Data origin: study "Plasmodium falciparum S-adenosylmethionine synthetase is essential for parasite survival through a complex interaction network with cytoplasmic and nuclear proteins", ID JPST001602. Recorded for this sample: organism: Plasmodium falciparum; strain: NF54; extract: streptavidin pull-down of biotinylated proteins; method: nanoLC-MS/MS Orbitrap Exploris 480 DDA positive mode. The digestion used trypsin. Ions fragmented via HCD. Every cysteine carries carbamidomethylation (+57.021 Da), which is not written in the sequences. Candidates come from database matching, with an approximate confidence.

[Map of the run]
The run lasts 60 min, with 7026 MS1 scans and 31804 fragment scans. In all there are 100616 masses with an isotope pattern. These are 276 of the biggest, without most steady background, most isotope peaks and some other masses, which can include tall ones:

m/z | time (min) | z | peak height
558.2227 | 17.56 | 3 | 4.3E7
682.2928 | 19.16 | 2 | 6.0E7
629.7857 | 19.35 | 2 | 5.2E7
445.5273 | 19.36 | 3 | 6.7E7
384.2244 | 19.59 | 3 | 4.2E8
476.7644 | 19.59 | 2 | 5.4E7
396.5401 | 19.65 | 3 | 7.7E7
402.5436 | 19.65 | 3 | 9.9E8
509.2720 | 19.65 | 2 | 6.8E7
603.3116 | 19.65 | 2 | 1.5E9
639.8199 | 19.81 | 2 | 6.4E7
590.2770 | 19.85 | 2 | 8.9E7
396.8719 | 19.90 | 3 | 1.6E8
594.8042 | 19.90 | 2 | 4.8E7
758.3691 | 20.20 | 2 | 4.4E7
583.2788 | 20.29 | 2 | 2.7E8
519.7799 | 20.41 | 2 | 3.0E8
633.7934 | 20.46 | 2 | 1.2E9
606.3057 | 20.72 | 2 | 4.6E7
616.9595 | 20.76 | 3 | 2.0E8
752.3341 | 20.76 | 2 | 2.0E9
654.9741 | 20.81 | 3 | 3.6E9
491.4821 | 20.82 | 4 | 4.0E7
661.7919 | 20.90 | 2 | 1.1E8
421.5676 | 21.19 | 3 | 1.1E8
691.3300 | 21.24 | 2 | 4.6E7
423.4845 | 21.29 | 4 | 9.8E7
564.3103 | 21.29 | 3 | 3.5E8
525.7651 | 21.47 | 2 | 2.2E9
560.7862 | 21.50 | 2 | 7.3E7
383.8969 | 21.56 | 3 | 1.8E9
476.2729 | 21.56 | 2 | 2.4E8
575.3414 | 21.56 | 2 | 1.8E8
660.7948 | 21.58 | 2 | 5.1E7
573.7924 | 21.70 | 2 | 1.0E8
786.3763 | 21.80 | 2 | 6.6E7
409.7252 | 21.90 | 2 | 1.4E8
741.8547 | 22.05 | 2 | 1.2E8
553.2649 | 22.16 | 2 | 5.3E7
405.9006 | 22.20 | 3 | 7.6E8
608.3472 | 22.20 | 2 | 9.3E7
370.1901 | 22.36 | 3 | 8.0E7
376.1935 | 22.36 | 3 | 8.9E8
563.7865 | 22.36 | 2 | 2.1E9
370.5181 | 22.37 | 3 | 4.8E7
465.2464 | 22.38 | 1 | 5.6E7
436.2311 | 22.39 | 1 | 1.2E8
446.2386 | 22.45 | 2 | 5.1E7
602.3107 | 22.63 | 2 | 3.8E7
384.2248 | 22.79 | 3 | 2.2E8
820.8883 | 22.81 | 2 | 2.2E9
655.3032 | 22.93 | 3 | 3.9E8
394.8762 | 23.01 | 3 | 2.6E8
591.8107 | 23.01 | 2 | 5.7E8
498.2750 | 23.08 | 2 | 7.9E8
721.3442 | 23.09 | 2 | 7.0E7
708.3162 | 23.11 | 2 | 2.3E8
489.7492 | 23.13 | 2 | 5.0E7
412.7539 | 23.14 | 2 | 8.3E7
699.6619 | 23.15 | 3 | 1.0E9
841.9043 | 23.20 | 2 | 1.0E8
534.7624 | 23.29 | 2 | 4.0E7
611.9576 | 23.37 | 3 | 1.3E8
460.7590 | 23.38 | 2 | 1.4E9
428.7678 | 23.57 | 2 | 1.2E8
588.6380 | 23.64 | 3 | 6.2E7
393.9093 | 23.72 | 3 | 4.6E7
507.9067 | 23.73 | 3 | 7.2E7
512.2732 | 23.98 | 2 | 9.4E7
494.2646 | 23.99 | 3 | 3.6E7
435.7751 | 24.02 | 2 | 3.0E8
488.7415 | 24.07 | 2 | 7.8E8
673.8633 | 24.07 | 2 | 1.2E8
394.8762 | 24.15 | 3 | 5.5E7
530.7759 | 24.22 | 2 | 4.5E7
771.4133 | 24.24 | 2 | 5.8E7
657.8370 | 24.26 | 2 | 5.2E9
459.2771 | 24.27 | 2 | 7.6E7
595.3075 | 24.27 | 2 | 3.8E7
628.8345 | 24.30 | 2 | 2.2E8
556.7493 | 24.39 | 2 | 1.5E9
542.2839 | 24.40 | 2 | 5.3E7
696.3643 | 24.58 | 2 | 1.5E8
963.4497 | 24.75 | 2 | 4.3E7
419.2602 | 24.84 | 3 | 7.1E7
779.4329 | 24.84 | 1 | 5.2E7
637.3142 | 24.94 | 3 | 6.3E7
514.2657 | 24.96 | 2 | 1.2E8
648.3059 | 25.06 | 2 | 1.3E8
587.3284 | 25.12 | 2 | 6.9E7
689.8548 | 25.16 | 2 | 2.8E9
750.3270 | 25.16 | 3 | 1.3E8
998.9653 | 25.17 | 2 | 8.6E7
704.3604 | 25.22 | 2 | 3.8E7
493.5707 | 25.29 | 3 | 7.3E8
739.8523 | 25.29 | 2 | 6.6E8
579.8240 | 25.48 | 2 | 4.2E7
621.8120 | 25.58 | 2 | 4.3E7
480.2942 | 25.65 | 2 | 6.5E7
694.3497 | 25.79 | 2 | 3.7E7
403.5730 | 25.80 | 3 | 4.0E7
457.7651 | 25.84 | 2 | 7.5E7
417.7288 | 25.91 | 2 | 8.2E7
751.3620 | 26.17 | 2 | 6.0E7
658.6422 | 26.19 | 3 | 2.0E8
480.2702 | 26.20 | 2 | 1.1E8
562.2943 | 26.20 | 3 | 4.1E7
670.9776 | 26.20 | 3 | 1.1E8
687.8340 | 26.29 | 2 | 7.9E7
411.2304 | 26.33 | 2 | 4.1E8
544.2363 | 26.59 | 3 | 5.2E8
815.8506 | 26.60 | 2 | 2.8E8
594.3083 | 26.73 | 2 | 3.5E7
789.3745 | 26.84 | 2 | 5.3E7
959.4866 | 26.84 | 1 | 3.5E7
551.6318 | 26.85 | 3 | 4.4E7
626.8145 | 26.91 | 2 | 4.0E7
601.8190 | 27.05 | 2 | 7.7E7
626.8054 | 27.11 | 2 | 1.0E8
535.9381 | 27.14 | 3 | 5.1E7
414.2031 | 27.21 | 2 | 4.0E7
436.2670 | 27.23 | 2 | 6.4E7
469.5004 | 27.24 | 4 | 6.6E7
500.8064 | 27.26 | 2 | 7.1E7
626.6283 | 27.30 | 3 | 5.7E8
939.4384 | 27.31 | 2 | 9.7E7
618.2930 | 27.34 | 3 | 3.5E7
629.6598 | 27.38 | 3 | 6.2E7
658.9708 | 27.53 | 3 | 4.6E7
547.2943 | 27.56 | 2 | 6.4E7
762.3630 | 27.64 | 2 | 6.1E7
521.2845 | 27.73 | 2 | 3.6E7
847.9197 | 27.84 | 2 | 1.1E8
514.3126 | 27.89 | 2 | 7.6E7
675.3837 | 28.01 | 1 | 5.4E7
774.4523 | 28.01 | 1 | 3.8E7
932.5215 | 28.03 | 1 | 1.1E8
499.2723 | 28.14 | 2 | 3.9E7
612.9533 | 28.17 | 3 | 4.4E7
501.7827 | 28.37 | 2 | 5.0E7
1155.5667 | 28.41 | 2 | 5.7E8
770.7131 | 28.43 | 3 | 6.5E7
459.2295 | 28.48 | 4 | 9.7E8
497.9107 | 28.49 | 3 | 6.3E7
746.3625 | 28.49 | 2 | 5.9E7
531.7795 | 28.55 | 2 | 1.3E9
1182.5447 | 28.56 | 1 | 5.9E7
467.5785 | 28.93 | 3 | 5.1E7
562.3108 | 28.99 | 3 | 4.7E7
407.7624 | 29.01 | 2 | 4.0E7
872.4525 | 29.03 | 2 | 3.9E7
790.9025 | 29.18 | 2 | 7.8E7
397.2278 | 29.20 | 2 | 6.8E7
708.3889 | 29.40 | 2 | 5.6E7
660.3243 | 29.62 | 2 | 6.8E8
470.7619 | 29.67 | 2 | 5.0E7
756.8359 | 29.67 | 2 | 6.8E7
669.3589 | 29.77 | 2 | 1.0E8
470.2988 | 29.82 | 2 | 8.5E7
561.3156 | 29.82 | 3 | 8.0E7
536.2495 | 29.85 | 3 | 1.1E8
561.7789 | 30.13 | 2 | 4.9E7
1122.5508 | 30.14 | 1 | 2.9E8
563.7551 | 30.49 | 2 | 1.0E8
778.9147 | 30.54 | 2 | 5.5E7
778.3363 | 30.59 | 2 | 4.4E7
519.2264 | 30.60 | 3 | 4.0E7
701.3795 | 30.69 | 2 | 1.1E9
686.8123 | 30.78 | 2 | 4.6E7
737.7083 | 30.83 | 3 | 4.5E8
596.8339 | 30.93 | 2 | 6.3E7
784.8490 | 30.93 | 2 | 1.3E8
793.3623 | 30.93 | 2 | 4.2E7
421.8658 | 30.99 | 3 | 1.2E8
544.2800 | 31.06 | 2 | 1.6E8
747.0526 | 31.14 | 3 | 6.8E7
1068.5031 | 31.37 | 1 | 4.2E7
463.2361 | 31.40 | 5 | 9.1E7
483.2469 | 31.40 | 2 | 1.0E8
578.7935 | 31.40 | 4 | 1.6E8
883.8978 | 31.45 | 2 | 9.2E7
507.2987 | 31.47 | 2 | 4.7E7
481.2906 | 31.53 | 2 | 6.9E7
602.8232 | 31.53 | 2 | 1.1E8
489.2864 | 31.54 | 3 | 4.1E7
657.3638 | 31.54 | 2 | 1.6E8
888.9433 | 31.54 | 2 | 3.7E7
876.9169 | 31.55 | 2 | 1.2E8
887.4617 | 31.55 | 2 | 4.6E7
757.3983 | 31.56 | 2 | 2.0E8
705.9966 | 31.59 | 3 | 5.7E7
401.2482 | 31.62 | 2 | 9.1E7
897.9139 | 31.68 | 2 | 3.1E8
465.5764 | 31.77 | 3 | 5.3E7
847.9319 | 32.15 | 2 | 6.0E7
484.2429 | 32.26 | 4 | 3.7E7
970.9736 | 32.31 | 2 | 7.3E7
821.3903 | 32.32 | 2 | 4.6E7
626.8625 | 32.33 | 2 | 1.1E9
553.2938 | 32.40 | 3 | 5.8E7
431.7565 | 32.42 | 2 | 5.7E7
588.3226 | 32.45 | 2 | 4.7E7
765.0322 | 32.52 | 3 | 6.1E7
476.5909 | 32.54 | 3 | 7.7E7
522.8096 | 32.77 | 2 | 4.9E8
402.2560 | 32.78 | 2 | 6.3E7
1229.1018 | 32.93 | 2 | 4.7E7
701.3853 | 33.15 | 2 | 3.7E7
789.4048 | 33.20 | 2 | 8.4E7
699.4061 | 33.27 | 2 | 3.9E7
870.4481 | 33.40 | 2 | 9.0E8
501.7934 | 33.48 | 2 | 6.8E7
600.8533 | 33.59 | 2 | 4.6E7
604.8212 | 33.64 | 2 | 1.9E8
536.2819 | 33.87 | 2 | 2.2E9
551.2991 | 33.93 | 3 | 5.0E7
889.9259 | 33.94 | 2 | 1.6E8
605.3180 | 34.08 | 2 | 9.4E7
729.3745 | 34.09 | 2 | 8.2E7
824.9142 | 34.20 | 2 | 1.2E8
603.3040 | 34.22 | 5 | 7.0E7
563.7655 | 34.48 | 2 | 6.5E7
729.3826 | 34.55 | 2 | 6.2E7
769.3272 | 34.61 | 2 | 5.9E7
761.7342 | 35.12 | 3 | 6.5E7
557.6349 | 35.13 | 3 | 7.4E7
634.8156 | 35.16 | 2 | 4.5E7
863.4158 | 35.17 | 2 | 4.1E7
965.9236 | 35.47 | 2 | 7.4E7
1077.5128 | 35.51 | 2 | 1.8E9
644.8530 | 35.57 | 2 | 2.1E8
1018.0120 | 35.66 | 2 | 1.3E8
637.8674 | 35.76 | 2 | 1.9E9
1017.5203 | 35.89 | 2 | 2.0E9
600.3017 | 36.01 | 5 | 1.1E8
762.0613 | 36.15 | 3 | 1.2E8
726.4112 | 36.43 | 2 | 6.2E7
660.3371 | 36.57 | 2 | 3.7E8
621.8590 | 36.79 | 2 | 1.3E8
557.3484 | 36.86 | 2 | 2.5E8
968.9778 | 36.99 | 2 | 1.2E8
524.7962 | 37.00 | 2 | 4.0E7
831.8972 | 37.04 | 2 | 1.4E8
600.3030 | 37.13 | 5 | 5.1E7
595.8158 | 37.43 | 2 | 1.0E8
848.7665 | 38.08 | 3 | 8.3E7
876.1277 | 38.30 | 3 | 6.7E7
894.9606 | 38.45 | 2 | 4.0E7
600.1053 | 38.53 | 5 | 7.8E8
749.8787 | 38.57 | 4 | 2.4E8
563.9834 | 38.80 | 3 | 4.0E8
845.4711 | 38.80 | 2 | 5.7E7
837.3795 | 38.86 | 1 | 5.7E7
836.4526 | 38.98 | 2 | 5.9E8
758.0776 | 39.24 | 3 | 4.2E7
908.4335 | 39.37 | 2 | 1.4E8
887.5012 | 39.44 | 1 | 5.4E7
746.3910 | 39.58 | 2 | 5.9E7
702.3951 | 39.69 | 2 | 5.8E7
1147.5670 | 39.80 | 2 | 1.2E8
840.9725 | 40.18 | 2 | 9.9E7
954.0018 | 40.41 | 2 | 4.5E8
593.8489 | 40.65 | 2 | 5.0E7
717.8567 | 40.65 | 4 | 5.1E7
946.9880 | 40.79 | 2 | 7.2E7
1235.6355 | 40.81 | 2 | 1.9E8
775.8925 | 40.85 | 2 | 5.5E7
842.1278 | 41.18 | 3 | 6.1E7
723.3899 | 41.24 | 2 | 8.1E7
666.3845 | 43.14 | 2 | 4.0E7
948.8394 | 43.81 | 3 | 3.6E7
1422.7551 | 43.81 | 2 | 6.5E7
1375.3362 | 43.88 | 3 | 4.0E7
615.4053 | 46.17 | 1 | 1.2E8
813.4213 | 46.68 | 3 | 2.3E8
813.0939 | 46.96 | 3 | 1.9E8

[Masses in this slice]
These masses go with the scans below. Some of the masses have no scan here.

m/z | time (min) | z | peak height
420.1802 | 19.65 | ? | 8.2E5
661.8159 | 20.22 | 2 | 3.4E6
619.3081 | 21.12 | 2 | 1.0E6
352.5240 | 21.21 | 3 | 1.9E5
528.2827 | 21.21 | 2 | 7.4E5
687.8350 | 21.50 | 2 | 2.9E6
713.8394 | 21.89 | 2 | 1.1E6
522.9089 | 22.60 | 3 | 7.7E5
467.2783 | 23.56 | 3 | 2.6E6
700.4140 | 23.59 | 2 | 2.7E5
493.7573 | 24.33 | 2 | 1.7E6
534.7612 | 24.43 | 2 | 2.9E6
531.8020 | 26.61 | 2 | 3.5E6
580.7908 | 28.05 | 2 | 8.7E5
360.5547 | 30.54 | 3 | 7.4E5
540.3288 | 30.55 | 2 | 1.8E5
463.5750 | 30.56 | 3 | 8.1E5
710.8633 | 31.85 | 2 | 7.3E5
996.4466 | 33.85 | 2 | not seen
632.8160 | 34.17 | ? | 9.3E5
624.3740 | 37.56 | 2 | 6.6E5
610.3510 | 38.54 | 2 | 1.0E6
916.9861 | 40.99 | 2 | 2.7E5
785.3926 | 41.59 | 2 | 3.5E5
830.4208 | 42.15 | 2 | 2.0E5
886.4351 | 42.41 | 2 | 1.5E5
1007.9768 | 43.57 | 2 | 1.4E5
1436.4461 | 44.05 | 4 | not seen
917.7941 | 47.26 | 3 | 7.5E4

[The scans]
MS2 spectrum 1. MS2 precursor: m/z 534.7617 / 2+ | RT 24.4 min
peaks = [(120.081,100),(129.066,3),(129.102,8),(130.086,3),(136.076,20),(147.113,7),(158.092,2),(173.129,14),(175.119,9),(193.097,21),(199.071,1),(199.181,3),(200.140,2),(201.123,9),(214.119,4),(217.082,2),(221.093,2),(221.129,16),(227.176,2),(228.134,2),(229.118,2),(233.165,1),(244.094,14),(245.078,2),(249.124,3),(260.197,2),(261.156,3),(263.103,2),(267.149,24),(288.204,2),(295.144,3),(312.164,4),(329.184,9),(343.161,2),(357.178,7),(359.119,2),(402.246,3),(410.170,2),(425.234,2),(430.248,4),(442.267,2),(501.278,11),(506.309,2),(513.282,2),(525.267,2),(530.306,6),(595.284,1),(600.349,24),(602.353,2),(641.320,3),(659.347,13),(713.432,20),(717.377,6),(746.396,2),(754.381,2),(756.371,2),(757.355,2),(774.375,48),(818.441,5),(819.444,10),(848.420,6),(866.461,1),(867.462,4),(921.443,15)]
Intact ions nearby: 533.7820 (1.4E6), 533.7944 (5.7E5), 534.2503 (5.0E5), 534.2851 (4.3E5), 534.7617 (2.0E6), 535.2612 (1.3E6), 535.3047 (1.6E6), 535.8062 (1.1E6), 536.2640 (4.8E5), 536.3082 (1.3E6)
Top hit: FFDEQNLR
Match probability: 0.99
Alternative assignments: none close
Assigned peaks:
mz,ion
120.081,Imm-F
158.092,y_1-NH3
175.119,y_1
200.140,internal NL-CO
217.082,internal DE-CO
228.134,internal NL
245.078,internal DE
263.103,internal FD
267.149,a_2
288.204,y_2
295.144,b_2
402.246,y_3
410.170,b_3
513.282,y_4-NH3
530.306,y_4
659.347,y_5
756.371,y_6-H2O
757.355,y_6-NH3
774.375,y_6
921.443,y_7
Probable second peptide in the scan: GADIIVATPGR [z=2] - b_2 129.066, b_3 244.094, b_4 357.178, y_5 501.278, y_6 600.349, y_7 713.432

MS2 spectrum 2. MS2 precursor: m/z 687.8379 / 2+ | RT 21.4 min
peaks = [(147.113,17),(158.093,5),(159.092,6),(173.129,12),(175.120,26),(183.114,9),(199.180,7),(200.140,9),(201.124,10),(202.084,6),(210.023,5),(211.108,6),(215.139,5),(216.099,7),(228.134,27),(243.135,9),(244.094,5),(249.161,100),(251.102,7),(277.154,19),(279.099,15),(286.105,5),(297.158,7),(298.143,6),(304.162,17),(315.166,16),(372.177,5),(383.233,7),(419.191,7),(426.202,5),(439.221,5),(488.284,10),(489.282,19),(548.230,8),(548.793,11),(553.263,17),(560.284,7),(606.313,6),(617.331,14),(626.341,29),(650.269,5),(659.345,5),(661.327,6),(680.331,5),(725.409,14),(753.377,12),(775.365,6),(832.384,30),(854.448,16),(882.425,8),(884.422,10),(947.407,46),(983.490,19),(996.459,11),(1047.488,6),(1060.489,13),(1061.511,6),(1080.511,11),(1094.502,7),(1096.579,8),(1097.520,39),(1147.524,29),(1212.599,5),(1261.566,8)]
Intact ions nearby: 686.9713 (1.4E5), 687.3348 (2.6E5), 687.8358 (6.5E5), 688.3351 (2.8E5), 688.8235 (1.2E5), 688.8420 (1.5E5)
Top hit: YDIEEVHGSGIR
Match probability: 0.99
Alternative assignments: none close
Assigned peaks:
mz,ion
158.093,y_1-NH3
175.120,y_1
202.084,internal GSG
251.102,a_2
279.099,b_2
315.166,internal GSGI
372.177,internal IEE
489.282,y_5
548.793,y_10++
606.313,y_11++
626.341,y_6
650.269,b_5
725.409,y_7
854.448,y_8
983.490,y_9
1096.579,y_10

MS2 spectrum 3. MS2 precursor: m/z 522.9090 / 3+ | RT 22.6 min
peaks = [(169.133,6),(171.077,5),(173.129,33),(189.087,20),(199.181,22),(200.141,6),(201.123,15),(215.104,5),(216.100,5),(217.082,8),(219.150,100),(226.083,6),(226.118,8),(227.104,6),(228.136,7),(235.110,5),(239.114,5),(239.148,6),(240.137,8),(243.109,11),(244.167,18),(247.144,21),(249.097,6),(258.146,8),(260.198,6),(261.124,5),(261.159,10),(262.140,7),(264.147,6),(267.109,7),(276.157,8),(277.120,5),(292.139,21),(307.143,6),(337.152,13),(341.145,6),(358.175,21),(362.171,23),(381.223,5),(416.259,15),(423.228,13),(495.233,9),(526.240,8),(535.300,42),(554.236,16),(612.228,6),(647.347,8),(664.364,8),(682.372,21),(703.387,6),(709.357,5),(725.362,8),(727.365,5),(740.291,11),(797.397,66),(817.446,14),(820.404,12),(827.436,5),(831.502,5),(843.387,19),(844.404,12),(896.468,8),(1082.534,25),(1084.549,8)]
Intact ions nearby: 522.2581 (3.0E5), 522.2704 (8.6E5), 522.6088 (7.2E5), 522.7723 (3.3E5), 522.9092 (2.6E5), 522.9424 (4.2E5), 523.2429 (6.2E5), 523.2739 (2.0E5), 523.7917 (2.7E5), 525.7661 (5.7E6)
Top hit: SEEHEQYQLFEK
Match probability: 0.90
Alternative assignments: none close
Assigned peaks:
mz,ion
189.087,a_2
217.082,b_2
258.146,y_2-H2O
276.157,y_2
423.228,y_3
612.228,b_5
647.347,y_5-NH3
664.364,y_5
740.291,b_6
827.436,y_6
1084.549,y_8

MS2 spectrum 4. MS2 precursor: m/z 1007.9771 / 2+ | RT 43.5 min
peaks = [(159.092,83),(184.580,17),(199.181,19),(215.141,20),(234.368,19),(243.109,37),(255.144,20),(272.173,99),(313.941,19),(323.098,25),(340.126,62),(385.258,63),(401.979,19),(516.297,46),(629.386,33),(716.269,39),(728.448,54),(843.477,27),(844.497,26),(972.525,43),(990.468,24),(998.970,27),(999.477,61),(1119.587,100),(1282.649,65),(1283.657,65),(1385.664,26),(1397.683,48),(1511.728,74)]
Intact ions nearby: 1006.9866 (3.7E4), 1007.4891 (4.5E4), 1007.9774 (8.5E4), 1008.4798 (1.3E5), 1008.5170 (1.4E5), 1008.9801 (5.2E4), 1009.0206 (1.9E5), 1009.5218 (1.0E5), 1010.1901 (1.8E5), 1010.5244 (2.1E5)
Top hit: QNNFNDYFEDVLMLPR
Match probability: 0.99
Alternative assignments: none close
Assigned peaks:
mz,ion
243.109,b_2
255.144,y_2-NH3
272.173,y_2
340.126,b_3-NH3
385.258,y_3
516.297,y_4
629.386,y_5
716.269,b_6-NH3
728.448,y_6
843.477,y_7
972.525,y_8
998.970,p-H2O++
999.477,p-H2O++ M+1
1119.587,y_9
1282.649,y_10
1283.657,y_10 M+1
1397.683,y_11
1511.728,y_12

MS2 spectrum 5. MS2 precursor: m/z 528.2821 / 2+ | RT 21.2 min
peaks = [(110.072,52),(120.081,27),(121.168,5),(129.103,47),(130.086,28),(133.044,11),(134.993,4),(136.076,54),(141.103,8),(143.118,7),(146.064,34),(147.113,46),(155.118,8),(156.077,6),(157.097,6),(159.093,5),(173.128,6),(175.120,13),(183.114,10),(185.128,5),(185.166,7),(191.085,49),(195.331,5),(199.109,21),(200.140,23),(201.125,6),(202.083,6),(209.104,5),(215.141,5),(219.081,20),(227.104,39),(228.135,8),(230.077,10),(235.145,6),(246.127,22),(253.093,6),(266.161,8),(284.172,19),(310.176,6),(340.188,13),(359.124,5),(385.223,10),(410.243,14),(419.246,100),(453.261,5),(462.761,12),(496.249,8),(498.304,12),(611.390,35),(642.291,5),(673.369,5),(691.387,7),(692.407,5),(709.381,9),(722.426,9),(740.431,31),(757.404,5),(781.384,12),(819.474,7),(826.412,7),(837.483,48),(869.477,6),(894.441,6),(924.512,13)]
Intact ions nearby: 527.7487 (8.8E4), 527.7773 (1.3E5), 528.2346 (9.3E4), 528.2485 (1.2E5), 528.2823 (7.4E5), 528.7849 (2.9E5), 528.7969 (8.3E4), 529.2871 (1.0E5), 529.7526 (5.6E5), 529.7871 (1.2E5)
Top hit: MSPELLTHK
Match probability: 0.99
Alternative assignments: none close
Assigned peaks:
mz,ion
110.072,Imm-H
129.103,y_1-H2O
130.086,y_1-NH3
147.113,y_1
191.085,a_2
199.109,internal PE-CO
215.141,internal LT
219.081,b_2
227.104,internal PE
266.161,y_2-H2O
284.172,y_2
340.188,internal PEL
385.223,y_3
410.243,y_7-H2O++
419.246,y_7++
462.761,y_8++
498.304,y_4
611.390,y_5
722.426,y_6-H2O
740.431,y_6
819.474,y_7-H2O
837.483,y_7
924.512,y_8

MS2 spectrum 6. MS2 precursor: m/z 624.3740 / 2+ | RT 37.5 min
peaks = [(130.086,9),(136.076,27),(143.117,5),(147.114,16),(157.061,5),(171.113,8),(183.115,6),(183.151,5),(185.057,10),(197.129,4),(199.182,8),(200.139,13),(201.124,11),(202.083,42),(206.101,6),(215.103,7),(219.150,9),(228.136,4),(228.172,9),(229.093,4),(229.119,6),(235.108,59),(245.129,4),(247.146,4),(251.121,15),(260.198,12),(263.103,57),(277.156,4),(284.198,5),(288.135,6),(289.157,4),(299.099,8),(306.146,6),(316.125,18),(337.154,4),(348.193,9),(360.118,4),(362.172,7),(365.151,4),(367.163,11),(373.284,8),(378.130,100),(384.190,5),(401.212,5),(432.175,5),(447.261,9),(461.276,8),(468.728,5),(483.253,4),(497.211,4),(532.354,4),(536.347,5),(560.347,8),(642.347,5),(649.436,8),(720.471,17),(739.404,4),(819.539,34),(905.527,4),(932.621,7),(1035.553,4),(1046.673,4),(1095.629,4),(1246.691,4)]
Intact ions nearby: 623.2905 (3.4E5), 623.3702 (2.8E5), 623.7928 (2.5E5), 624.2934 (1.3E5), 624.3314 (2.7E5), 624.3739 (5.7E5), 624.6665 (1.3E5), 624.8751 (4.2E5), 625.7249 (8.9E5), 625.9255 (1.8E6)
Top hit: SNNIVALYILK
Match probability: 0.99
Alternative assignments: none close
Assigned peaks:
mz,ion
130.086,y_1-NH3
136.076,Imm-Y
147.114,y_1
185.057,b_2-NH3
202.083,b_2
260.198,y_2
284.198,internal IVA
288.135,a_3
299.099,b_3-NH3
316.125,b_3
348.193,internal ALY
373.284,y_3
447.261,internal VALY
461.276,internal ALYI
536.347,y_4
649.436,y_5
720.471,y_6
819.539,y_7
932.621,y_8
1046.673,y_9

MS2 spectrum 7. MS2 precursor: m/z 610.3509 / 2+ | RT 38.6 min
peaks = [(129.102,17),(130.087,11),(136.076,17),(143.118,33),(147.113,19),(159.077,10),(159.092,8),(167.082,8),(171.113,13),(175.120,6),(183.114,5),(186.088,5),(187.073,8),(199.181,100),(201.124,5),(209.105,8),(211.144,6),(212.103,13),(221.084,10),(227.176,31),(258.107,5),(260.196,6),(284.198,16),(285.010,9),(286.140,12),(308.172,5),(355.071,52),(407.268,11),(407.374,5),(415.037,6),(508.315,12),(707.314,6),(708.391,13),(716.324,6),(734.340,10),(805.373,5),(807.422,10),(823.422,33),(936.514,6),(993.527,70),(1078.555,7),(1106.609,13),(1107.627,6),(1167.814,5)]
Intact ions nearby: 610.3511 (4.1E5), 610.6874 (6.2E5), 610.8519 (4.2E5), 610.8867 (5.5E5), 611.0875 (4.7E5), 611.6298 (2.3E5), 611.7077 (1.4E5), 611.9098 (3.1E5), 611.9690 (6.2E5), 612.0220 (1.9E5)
Top hit: LLGIDAETFLK
Match probability: 0.99
Alternative assignments: none close
Assigned peaks:
mz,ion
129.102,y_1-H2O
130.087,y_1-NH3
143.118,internal LG-CO
147.113,y_1
159.077,internal DA-CO
171.113,internal LG
187.073,internal DA
199.181,a_2
227.176,b_2
260.196,y_2
284.198,b_3
286.140,internal GID
407.268,y_3
508.315,y_4
708.391,y_6
823.422,y_7
936.514,y_8
993.527,y_9
1106.609,y_10

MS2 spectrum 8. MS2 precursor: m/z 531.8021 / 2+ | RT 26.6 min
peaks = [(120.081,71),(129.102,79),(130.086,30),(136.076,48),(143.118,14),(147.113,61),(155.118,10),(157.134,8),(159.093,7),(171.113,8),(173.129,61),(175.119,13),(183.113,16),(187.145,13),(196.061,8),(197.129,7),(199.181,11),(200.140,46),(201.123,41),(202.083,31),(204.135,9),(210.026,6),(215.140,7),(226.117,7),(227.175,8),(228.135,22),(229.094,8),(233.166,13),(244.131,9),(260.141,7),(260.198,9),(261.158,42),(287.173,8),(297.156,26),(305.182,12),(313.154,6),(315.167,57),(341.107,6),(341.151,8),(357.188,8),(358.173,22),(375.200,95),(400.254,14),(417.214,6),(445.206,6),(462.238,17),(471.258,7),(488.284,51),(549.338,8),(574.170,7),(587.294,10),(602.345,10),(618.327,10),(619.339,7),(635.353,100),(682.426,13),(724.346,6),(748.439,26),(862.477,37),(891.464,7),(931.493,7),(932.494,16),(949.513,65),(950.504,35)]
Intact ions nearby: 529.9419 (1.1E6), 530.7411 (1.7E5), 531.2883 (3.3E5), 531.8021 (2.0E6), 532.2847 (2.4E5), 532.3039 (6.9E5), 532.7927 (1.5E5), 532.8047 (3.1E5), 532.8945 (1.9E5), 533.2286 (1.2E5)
Top hit: ISNIFINNK
Match probability: 0.99
Alternative assignments: none close
Assigned peaks:
mz,ion
120.081,Imm-F
129.102,y_1-H2O
130.086,y_1-NH3
147.113,y_1
173.129,a_2
183.113,b_2-H2O
200.140,internal NI-CO
201.123,b_2
202.083,internal SN
228.135,internal NI
229.094,internal NN
244.131,y_2-NH3
261.158,y_2
287.173,a_3
297.156,b_3-H2O
315.167,b_3
357.188,y_3-H2O
358.173,y_3-NH3
375.200,y_3
462.238,internal SNIF
471.258,y_4-NH3
488.284,y_4
618.327,y_5-NH3
635.353,y_5
748.439,y_6
862.477,y_7
931.493,y_8-H2O
932.494,y_8-NH3
949.513,y_8

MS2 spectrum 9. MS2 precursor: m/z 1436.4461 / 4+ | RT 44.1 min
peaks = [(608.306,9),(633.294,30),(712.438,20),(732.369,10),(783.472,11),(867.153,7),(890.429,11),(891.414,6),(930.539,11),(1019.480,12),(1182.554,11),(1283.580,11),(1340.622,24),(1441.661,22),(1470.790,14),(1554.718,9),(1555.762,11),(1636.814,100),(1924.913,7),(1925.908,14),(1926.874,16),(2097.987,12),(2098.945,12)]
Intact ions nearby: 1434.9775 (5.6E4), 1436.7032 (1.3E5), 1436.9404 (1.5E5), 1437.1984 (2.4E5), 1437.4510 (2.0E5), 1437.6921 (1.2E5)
Top hit: unassigned

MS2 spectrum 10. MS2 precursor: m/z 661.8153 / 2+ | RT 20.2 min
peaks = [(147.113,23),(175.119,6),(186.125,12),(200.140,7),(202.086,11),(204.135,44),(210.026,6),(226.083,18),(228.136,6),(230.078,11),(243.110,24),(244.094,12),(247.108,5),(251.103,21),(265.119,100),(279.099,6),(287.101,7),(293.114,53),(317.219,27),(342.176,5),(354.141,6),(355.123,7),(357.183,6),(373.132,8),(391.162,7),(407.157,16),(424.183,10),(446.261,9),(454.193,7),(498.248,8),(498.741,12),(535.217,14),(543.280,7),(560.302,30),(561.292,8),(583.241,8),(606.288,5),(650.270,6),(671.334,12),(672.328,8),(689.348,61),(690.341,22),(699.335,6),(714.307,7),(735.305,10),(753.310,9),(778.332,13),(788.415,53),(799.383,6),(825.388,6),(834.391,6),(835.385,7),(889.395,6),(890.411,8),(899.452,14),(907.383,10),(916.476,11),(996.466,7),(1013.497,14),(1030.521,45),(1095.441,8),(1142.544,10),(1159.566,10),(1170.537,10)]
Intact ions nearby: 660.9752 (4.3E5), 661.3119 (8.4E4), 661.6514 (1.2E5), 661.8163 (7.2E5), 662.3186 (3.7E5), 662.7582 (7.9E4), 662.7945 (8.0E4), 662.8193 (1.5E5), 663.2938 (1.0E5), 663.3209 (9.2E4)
Top hit: YENQVENELGK
Match probability: 0.99
Alternative assignments: none close
Assigned peaks:
mz,ion
147.113,y_1
186.125,y_2-H2O
200.140,internal QV-CO
204.135,y_2
226.083,internal EN-H2O
228.136,internal QV
243.110,internal NQ
244.094,internal EN
265.119,a_2
293.114,b_2
317.219,y_3
342.176,internal NQV
407.157,b_3
446.261,y_4
535.217,b_4
543.280,y_5-NH3
560.302,y_5
671.334,y_6-H2O
672.328,y_6-NH3
689.348,y_6
788.415,y_7
899.452,y_8-NH3
916.476,y_8
1013.497,y_9-NH3
1030.521,y_9
1142.544,y_10-NH3
1159.566,y_10

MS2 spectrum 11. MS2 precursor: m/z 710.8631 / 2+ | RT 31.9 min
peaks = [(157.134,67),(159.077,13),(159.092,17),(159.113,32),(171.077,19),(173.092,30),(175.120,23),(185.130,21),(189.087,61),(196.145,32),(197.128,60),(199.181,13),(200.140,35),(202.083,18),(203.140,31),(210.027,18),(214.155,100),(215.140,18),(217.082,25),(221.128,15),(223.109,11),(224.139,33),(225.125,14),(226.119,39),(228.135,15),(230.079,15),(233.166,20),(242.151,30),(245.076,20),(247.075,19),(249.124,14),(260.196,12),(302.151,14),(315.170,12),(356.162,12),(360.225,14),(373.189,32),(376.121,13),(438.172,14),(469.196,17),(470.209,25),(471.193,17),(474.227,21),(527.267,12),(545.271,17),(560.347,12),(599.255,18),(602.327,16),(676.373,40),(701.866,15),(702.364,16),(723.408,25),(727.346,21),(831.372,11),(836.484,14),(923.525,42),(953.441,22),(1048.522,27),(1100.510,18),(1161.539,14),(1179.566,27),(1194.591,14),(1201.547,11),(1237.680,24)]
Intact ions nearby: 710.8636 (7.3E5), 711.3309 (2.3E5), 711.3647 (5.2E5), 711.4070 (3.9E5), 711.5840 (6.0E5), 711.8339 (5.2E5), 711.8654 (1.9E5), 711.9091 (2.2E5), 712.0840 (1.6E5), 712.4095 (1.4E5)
Top hit: QLMDEKPQFTAL
Match probability: 0.75
Alternative assignments: something else - 0.25
Assigned peaks:
mz,ion
185.130,y_2-H2O
203.140,y_2
214.155,a_2
224.139,b_2-H2O
225.125,b_2-NH3
242.151,b_2
356.162,b_3-NH3
373.189,b_3
470.209,b_4-H2O
471.193,b_4-NH3
545.271,internal PQFTA
599.255,b_5-H2O
676.373,y_6
701.866,p-H2O++
702.364,p-H2O++ M+1
727.346,b_6-H2O
953.441,b_8-NH3
1048.522,y_9
1100.510,b_9-NH3
1161.539,y_10-H2O
1179.566,y_10
1201.547,b_10-NH3

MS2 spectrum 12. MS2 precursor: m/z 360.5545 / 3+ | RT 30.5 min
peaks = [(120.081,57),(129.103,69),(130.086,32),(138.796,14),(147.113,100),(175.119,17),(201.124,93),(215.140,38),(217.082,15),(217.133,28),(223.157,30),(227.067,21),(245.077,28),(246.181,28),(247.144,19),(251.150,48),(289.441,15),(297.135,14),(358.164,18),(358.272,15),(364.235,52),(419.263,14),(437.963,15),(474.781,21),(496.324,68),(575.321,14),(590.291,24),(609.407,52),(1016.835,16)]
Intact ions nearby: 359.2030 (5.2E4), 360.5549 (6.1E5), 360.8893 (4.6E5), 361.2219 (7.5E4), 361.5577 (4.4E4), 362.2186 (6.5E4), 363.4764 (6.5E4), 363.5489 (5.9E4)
Top hit: LEDIIHLVK
Match probability: 0.99
Alternative assignments: none close
Assigned peaks:
mz,ion
129.103,y_1-H2O
130.086,y_1-NH3
147.113,y_1
215.140,a_2
246.181,y_2
358.164,b_3
364.235,internal IIH
419.263,y_7++
474.781,y_8-H2O++
496.324,y_4
609.407,y_5

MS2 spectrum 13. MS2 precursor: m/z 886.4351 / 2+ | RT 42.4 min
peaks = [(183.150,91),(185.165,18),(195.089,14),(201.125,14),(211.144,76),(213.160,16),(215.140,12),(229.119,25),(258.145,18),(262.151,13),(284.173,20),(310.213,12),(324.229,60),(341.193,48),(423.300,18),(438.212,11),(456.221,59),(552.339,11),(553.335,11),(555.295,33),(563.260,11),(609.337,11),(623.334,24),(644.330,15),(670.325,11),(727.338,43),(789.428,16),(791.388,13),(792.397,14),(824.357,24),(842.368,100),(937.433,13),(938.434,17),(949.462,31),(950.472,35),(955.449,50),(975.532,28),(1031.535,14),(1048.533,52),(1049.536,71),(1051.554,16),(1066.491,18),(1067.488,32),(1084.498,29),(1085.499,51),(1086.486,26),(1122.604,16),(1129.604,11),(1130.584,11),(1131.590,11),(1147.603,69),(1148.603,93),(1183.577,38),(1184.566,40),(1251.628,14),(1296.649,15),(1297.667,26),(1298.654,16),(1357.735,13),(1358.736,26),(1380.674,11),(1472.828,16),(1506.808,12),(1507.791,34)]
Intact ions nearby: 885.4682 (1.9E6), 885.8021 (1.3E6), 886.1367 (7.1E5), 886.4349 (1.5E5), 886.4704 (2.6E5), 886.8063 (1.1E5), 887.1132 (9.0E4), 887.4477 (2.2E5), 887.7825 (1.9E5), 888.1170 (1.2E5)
Top hit: IDYEEFSVIIWDSR
Match probability: 0.90
Alternative assignments: none close
Assigned peaks:
mz,ion
201.125,a_2
229.119,b_2
262.151,y_2
563.260,y_4
789.428,y_6
975.532,y_8
1122.604,y_9
1251.628,y_10
1380.674,y_11

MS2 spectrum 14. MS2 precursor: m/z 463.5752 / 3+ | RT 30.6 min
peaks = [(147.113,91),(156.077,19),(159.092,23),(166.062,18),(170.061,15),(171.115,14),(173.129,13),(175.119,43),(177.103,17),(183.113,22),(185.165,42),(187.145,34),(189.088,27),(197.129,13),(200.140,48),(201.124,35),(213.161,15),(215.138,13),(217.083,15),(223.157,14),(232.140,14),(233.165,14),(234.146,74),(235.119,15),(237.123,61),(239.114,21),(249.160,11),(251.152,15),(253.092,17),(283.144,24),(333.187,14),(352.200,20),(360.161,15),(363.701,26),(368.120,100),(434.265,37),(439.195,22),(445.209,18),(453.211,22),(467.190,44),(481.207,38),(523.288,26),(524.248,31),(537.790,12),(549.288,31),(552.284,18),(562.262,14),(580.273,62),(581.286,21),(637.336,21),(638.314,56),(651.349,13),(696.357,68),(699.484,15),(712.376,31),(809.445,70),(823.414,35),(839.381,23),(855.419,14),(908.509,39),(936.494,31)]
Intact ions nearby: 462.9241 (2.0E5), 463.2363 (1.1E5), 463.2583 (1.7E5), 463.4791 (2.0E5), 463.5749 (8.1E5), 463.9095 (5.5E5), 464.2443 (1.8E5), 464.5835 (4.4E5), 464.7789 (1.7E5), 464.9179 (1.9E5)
Top hit: IDDHVIFDSLSK
Match probability: 0.99
Alternative assignments: none close
Assigned peaks:
mz,ion
147.113,y_1
201.124,a_2
234.146,y_2
368.120,internal DDH
434.265,y_4
453.211,a_4
467.190,internal DDHV
481.207,b_4
523.288,y_9++
549.288,y_5
562.262,b_5-H2O
580.273,b_5
638.314,y_11++
696.357,y_6
809.445,y_7
908.509,y_8

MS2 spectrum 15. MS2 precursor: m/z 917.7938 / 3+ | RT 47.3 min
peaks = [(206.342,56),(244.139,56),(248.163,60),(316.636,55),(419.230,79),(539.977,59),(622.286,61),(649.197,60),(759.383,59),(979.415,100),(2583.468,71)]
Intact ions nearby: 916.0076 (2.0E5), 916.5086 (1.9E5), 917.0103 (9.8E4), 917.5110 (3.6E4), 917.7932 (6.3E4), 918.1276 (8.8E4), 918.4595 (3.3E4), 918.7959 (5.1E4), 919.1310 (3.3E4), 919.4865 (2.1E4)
Top hit: TAVFVLSILQQLDTNENQDMQDTK
Match probability: 0.60
Alternative assignments: something else - 0.40
Assigned peaks:
mz,ion
248.163,y_2
419.230,b_4
622.286,y_5
979.415,y_8

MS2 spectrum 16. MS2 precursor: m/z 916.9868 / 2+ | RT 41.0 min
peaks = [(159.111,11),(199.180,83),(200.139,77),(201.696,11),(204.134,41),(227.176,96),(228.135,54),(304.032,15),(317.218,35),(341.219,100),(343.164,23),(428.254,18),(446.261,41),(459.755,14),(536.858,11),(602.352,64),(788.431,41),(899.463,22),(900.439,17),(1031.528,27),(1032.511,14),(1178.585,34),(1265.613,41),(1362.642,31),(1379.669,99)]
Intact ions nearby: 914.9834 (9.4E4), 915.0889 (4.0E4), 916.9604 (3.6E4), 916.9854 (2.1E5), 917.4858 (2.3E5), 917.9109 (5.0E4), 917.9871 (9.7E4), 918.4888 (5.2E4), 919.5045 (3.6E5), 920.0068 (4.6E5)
Top hit: LLNINSFDQWGVELGK
Match probability: 0.99
Alternative assignments: none close
Assigned peaks:
mz,ion
199.180,a_2
200.139,internal LN-CO
204.134,y_2
227.176,b_2
228.135,internal LN
317.218,y_3
341.219,b_3
428.254,y_4-H2O
446.261,y_4
602.352,y_6
788.431,y_7
899.463,b_8-H2O
900.439,b_8-NH3
1031.528,y_9
1178.585,y_10
1265.613,y_11
1362.642,y_12-NH3
1379.669,y_12

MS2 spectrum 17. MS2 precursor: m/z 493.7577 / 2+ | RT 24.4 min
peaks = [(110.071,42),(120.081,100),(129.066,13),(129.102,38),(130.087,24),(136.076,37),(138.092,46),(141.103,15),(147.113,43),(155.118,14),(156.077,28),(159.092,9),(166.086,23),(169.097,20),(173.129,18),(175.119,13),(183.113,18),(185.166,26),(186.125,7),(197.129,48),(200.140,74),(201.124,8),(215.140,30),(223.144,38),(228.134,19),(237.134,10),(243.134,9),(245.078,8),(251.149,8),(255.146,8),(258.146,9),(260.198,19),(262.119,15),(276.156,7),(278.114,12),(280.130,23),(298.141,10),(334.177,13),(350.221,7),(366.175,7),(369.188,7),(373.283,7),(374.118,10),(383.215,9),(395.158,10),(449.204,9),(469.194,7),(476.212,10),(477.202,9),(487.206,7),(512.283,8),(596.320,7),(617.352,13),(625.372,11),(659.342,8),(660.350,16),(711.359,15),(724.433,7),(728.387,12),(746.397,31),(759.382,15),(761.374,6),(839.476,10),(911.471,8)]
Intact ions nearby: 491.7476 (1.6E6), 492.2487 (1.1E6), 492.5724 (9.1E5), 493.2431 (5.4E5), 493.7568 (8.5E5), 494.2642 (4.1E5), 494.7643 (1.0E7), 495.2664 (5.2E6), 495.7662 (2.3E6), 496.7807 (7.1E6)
Top hit: NIYNINVH
Match probability: 0.70
Alternative assignments: something else - 0.30
Assigned peaks:
mz,ion
110.071,Imm-H
136.076,Imm-Y
156.077,y_1
200.140,a_2
228.134,b_2
237.134,y_2-H2O
255.146,y_2
369.188,y_3
596.320,y_5
759.382,y_6

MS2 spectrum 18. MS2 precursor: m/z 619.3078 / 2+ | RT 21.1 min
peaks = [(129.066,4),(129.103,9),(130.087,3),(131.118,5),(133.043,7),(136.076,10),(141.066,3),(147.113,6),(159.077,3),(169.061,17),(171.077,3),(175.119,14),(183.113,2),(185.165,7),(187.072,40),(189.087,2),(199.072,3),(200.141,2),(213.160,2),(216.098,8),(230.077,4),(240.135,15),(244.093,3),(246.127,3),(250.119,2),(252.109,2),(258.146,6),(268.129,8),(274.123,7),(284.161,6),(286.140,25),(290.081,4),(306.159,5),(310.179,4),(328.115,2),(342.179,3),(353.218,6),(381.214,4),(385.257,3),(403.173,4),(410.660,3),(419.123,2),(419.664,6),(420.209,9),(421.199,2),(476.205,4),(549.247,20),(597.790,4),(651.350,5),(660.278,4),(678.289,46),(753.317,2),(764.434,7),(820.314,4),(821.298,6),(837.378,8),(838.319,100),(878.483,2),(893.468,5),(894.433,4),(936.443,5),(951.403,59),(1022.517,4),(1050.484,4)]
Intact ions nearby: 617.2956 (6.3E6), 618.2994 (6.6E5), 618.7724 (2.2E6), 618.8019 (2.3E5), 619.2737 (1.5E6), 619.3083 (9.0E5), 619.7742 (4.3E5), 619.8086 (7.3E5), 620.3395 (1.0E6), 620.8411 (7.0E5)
Top hit: TNEEINNIYK
Match probability: 0.90
Alternative assignments: none close
Assigned peaks:
mz,ion
129.103,y_1-H2O
130.087,y_1-NH3
136.076,Imm-Y
147.113,y_1
199.072,b_2-NH3
216.098,b_2
310.179,y_2
328.115,b_3-NH3
651.350,y_5
764.434,y_6
893.468,y_7
1022.517,y_8
Probable second peptide in the scan: EGVLCEENMR [z=2] - y_1 175.119, b_2 187.072, b_3 286.140, y_2 306.159, y_4 549.247, y_5 678.289, y_6 838.319, y_7 951.403

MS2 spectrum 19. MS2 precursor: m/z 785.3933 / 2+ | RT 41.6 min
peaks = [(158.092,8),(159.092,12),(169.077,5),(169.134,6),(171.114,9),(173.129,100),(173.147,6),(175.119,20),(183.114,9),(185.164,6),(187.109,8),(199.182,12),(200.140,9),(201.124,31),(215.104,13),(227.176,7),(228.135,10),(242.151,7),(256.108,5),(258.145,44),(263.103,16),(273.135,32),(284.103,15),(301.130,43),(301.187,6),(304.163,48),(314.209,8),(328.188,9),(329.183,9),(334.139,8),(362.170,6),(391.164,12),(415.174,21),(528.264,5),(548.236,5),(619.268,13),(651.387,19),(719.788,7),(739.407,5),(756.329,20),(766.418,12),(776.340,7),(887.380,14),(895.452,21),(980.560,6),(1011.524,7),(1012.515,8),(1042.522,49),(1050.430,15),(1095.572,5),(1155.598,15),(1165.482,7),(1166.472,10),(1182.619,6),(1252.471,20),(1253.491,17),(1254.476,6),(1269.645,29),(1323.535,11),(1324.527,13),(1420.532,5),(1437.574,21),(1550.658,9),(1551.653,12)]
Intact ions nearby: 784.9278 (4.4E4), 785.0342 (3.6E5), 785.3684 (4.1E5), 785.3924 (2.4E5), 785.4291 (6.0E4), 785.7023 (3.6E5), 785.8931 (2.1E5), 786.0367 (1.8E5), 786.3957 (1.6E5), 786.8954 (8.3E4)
Top hit: NWNIFEDSLLYR
Match probability: 0.99
Alternative assignments: none close
Assigned peaks:
mz,ion
158.092,y_1-NH3
159.092,Imm-W
175.119,y_1
273.135,a_2
284.103,b_2-NH3
301.130,b_2
314.209,internal SLL
415.174,b_3
528.264,b_4
651.387,y_5
766.418,y_6
895.452,y_7
1042.522,y_8
1155.598,y_9
1269.645,y_10
Probable second peptide in the scan: SLGAFDVLLNASDYMHAEDER [z=3] - b_2 201.124, b_3 258.145, y_2 304.163, b_4 329.183, y_4 548.236, y_5 619.268, y_6 756.329, y_8 1050.430, y_11 1323.535, y_12 1437.574, y_13 1550.658

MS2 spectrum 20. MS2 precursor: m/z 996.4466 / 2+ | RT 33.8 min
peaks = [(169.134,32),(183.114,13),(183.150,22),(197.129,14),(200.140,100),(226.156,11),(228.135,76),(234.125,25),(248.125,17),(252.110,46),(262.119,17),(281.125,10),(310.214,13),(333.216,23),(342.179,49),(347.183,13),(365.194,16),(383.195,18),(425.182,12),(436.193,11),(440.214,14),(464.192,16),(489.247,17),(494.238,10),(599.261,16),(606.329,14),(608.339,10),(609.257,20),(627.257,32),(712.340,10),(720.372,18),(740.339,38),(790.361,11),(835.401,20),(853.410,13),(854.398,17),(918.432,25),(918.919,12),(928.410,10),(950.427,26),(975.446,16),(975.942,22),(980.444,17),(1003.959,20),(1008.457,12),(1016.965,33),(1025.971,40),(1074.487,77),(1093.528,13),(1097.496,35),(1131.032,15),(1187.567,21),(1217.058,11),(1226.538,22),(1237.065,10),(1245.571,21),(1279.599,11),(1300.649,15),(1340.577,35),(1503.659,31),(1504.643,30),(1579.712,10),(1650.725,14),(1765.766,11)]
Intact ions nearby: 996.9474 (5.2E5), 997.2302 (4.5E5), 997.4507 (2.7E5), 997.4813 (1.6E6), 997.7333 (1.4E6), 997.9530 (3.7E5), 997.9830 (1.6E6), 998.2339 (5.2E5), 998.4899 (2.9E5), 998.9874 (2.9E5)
Top hit: NINFYNEFDDNCLSVK
Match probability: 0.99
Alternative assignments: none close
Assigned peaks:
mz,ion
200.140,a_2
228.135,b_2
333.216,y_3
342.179,b_3
425.182,internal NFY
489.247,b_4
606.329,y_5
720.372,y_6
835.401,y_7
950.427,y_8
1097.496,y_9
1226.538,y_10
1340.577,y_11
1503.659,y_12
1650.725,y_13

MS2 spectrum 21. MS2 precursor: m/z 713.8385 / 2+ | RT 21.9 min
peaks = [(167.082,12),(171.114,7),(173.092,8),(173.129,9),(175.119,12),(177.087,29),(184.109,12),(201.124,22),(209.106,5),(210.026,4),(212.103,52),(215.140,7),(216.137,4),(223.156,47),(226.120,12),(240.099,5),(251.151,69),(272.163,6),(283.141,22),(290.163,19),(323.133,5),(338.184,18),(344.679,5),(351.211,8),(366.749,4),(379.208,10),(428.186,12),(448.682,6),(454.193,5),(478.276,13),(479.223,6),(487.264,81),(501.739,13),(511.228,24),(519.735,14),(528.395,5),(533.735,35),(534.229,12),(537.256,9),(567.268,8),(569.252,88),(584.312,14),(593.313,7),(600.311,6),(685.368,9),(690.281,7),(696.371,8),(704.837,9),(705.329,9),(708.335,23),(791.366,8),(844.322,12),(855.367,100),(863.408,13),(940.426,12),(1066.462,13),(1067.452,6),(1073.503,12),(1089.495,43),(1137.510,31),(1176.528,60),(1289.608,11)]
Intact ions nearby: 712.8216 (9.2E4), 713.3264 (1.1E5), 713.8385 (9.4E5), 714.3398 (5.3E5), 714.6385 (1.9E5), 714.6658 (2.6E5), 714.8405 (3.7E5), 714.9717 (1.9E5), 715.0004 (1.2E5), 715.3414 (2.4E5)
Top hit: HLSPENFDPTNR
Match probability: 0.99
Alternative assignments: none close
Assigned peaks:
mz,ion
175.119,y_1
223.156,a_2
251.151,b_2
338.184,b_3
487.264,y_4
704.837,p-H2O++
705.329,p-NH3++
863.408,y_7
940.426,b_8
1089.495,y_9
1176.528,y_10
1289.608,y_11

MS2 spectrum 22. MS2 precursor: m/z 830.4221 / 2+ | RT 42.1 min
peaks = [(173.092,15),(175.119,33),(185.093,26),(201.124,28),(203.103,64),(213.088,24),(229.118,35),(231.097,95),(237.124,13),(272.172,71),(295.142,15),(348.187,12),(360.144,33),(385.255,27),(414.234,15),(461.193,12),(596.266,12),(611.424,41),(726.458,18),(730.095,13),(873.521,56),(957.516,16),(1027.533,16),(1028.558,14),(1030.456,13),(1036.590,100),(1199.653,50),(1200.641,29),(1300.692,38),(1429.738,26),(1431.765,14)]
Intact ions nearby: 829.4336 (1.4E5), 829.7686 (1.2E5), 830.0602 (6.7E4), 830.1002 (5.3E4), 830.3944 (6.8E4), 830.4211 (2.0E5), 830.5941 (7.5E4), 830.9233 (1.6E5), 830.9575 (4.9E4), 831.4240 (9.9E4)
Top hit: TEETYYFDLLIPR
Match probability: 0.99
Alternative assignments: none close
Assigned peaks:
mz,ion
175.119,y_1
201.124,internal DL-CO
203.103,a_2
213.088,b_2-H2O
229.118,internal DL
231.097,b_2
272.172,y_2
360.144,b_3
385.255,y_3
461.193,b_4
611.424,y_5
726.458,y_6
873.521,y_7
1036.590,y_8
1199.653,y_9
1300.692,y_10
1429.738,y_11

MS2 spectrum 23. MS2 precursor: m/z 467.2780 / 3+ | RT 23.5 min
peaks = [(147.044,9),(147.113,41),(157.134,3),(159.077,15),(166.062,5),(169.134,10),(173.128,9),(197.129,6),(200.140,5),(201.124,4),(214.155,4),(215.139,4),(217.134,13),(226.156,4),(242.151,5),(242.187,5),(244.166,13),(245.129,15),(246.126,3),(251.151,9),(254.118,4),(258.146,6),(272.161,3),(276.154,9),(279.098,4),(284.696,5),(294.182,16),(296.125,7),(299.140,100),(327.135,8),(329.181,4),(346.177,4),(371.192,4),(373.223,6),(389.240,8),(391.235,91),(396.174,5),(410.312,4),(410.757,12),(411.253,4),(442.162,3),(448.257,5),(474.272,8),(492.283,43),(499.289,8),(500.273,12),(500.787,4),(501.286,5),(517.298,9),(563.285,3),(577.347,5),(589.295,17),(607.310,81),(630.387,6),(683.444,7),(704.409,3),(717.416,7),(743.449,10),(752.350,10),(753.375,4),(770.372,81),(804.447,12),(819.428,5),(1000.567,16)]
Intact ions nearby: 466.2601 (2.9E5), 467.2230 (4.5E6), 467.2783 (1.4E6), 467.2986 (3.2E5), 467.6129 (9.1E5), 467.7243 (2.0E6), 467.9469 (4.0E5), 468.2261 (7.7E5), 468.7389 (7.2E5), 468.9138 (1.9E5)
Top hit: SAIKPVSSIQIEK
Match probability: 0.99
Alternative assignments: none close
Assigned peaks:
mz,ion
147.113,y_1
159.077,b_2
244.166,a_3
258.146,y_2-H2O
272.161,b_3
276.154,y_2
329.181,internal SIQ
371.192,internal QIE
389.240,y_3
499.289,y_4-H2O
500.273,y_4-NH3
500.787,y_9++
501.286,y_9++ M+1
517.298,y_4
630.387,y_5
717.416,y_6
804.447,y_7
1000.567,y_9
Probable second peptide in the scan: YYDTPFK [z=2] - y_2 294.182, b_2 327.135, y_3 391.235, b_3 442.162, y_4 492.283, y_5 607.310, y_6 770.372

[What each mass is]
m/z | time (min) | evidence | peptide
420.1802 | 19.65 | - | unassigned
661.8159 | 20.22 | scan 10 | YENQVENELGK
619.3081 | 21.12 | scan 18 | TNEEINNIYK
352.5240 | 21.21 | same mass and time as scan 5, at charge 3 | MSPELLTHK
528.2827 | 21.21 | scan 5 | MSPELLTHK
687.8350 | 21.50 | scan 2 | YDIEEVHGSGIR
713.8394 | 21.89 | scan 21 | HLSPENFDPTNR
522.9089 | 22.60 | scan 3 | SEEHEQYQLFEK
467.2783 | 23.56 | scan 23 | SAIKPVSSIQIEK
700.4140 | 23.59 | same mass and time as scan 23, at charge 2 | SAIKPVSSIQIEK
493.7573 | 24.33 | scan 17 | NIYNINVH (uncertain)
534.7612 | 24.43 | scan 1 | FFDEQNLR
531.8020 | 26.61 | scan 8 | ISNIFINNK
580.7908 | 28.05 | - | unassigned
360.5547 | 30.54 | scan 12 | LEDIIHLVK
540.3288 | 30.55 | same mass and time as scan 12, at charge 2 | LEDIIHLVK
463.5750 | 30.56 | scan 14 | IDDHVIFDSLSK
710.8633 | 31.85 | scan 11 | QLMDEKPQFTAL (uncertain)
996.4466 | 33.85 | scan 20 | NINFYNEFDDNCLSVK
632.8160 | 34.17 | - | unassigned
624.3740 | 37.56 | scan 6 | SNNIVALYILK
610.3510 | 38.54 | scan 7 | LLGIDAETFLK
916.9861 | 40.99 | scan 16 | LLNINSFDQWGVELGK
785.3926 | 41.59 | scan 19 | NWNIFEDSLLYR
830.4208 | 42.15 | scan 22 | TEETYYFDLLIPR
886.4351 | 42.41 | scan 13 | IDYEEFSVIIWDSR
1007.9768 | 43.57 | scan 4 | QNNFNDYFEDVLMLPR
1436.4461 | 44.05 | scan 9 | unassigned
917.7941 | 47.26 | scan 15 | TAVFVLSILQQLDTNENQDMQDTK (uncertain)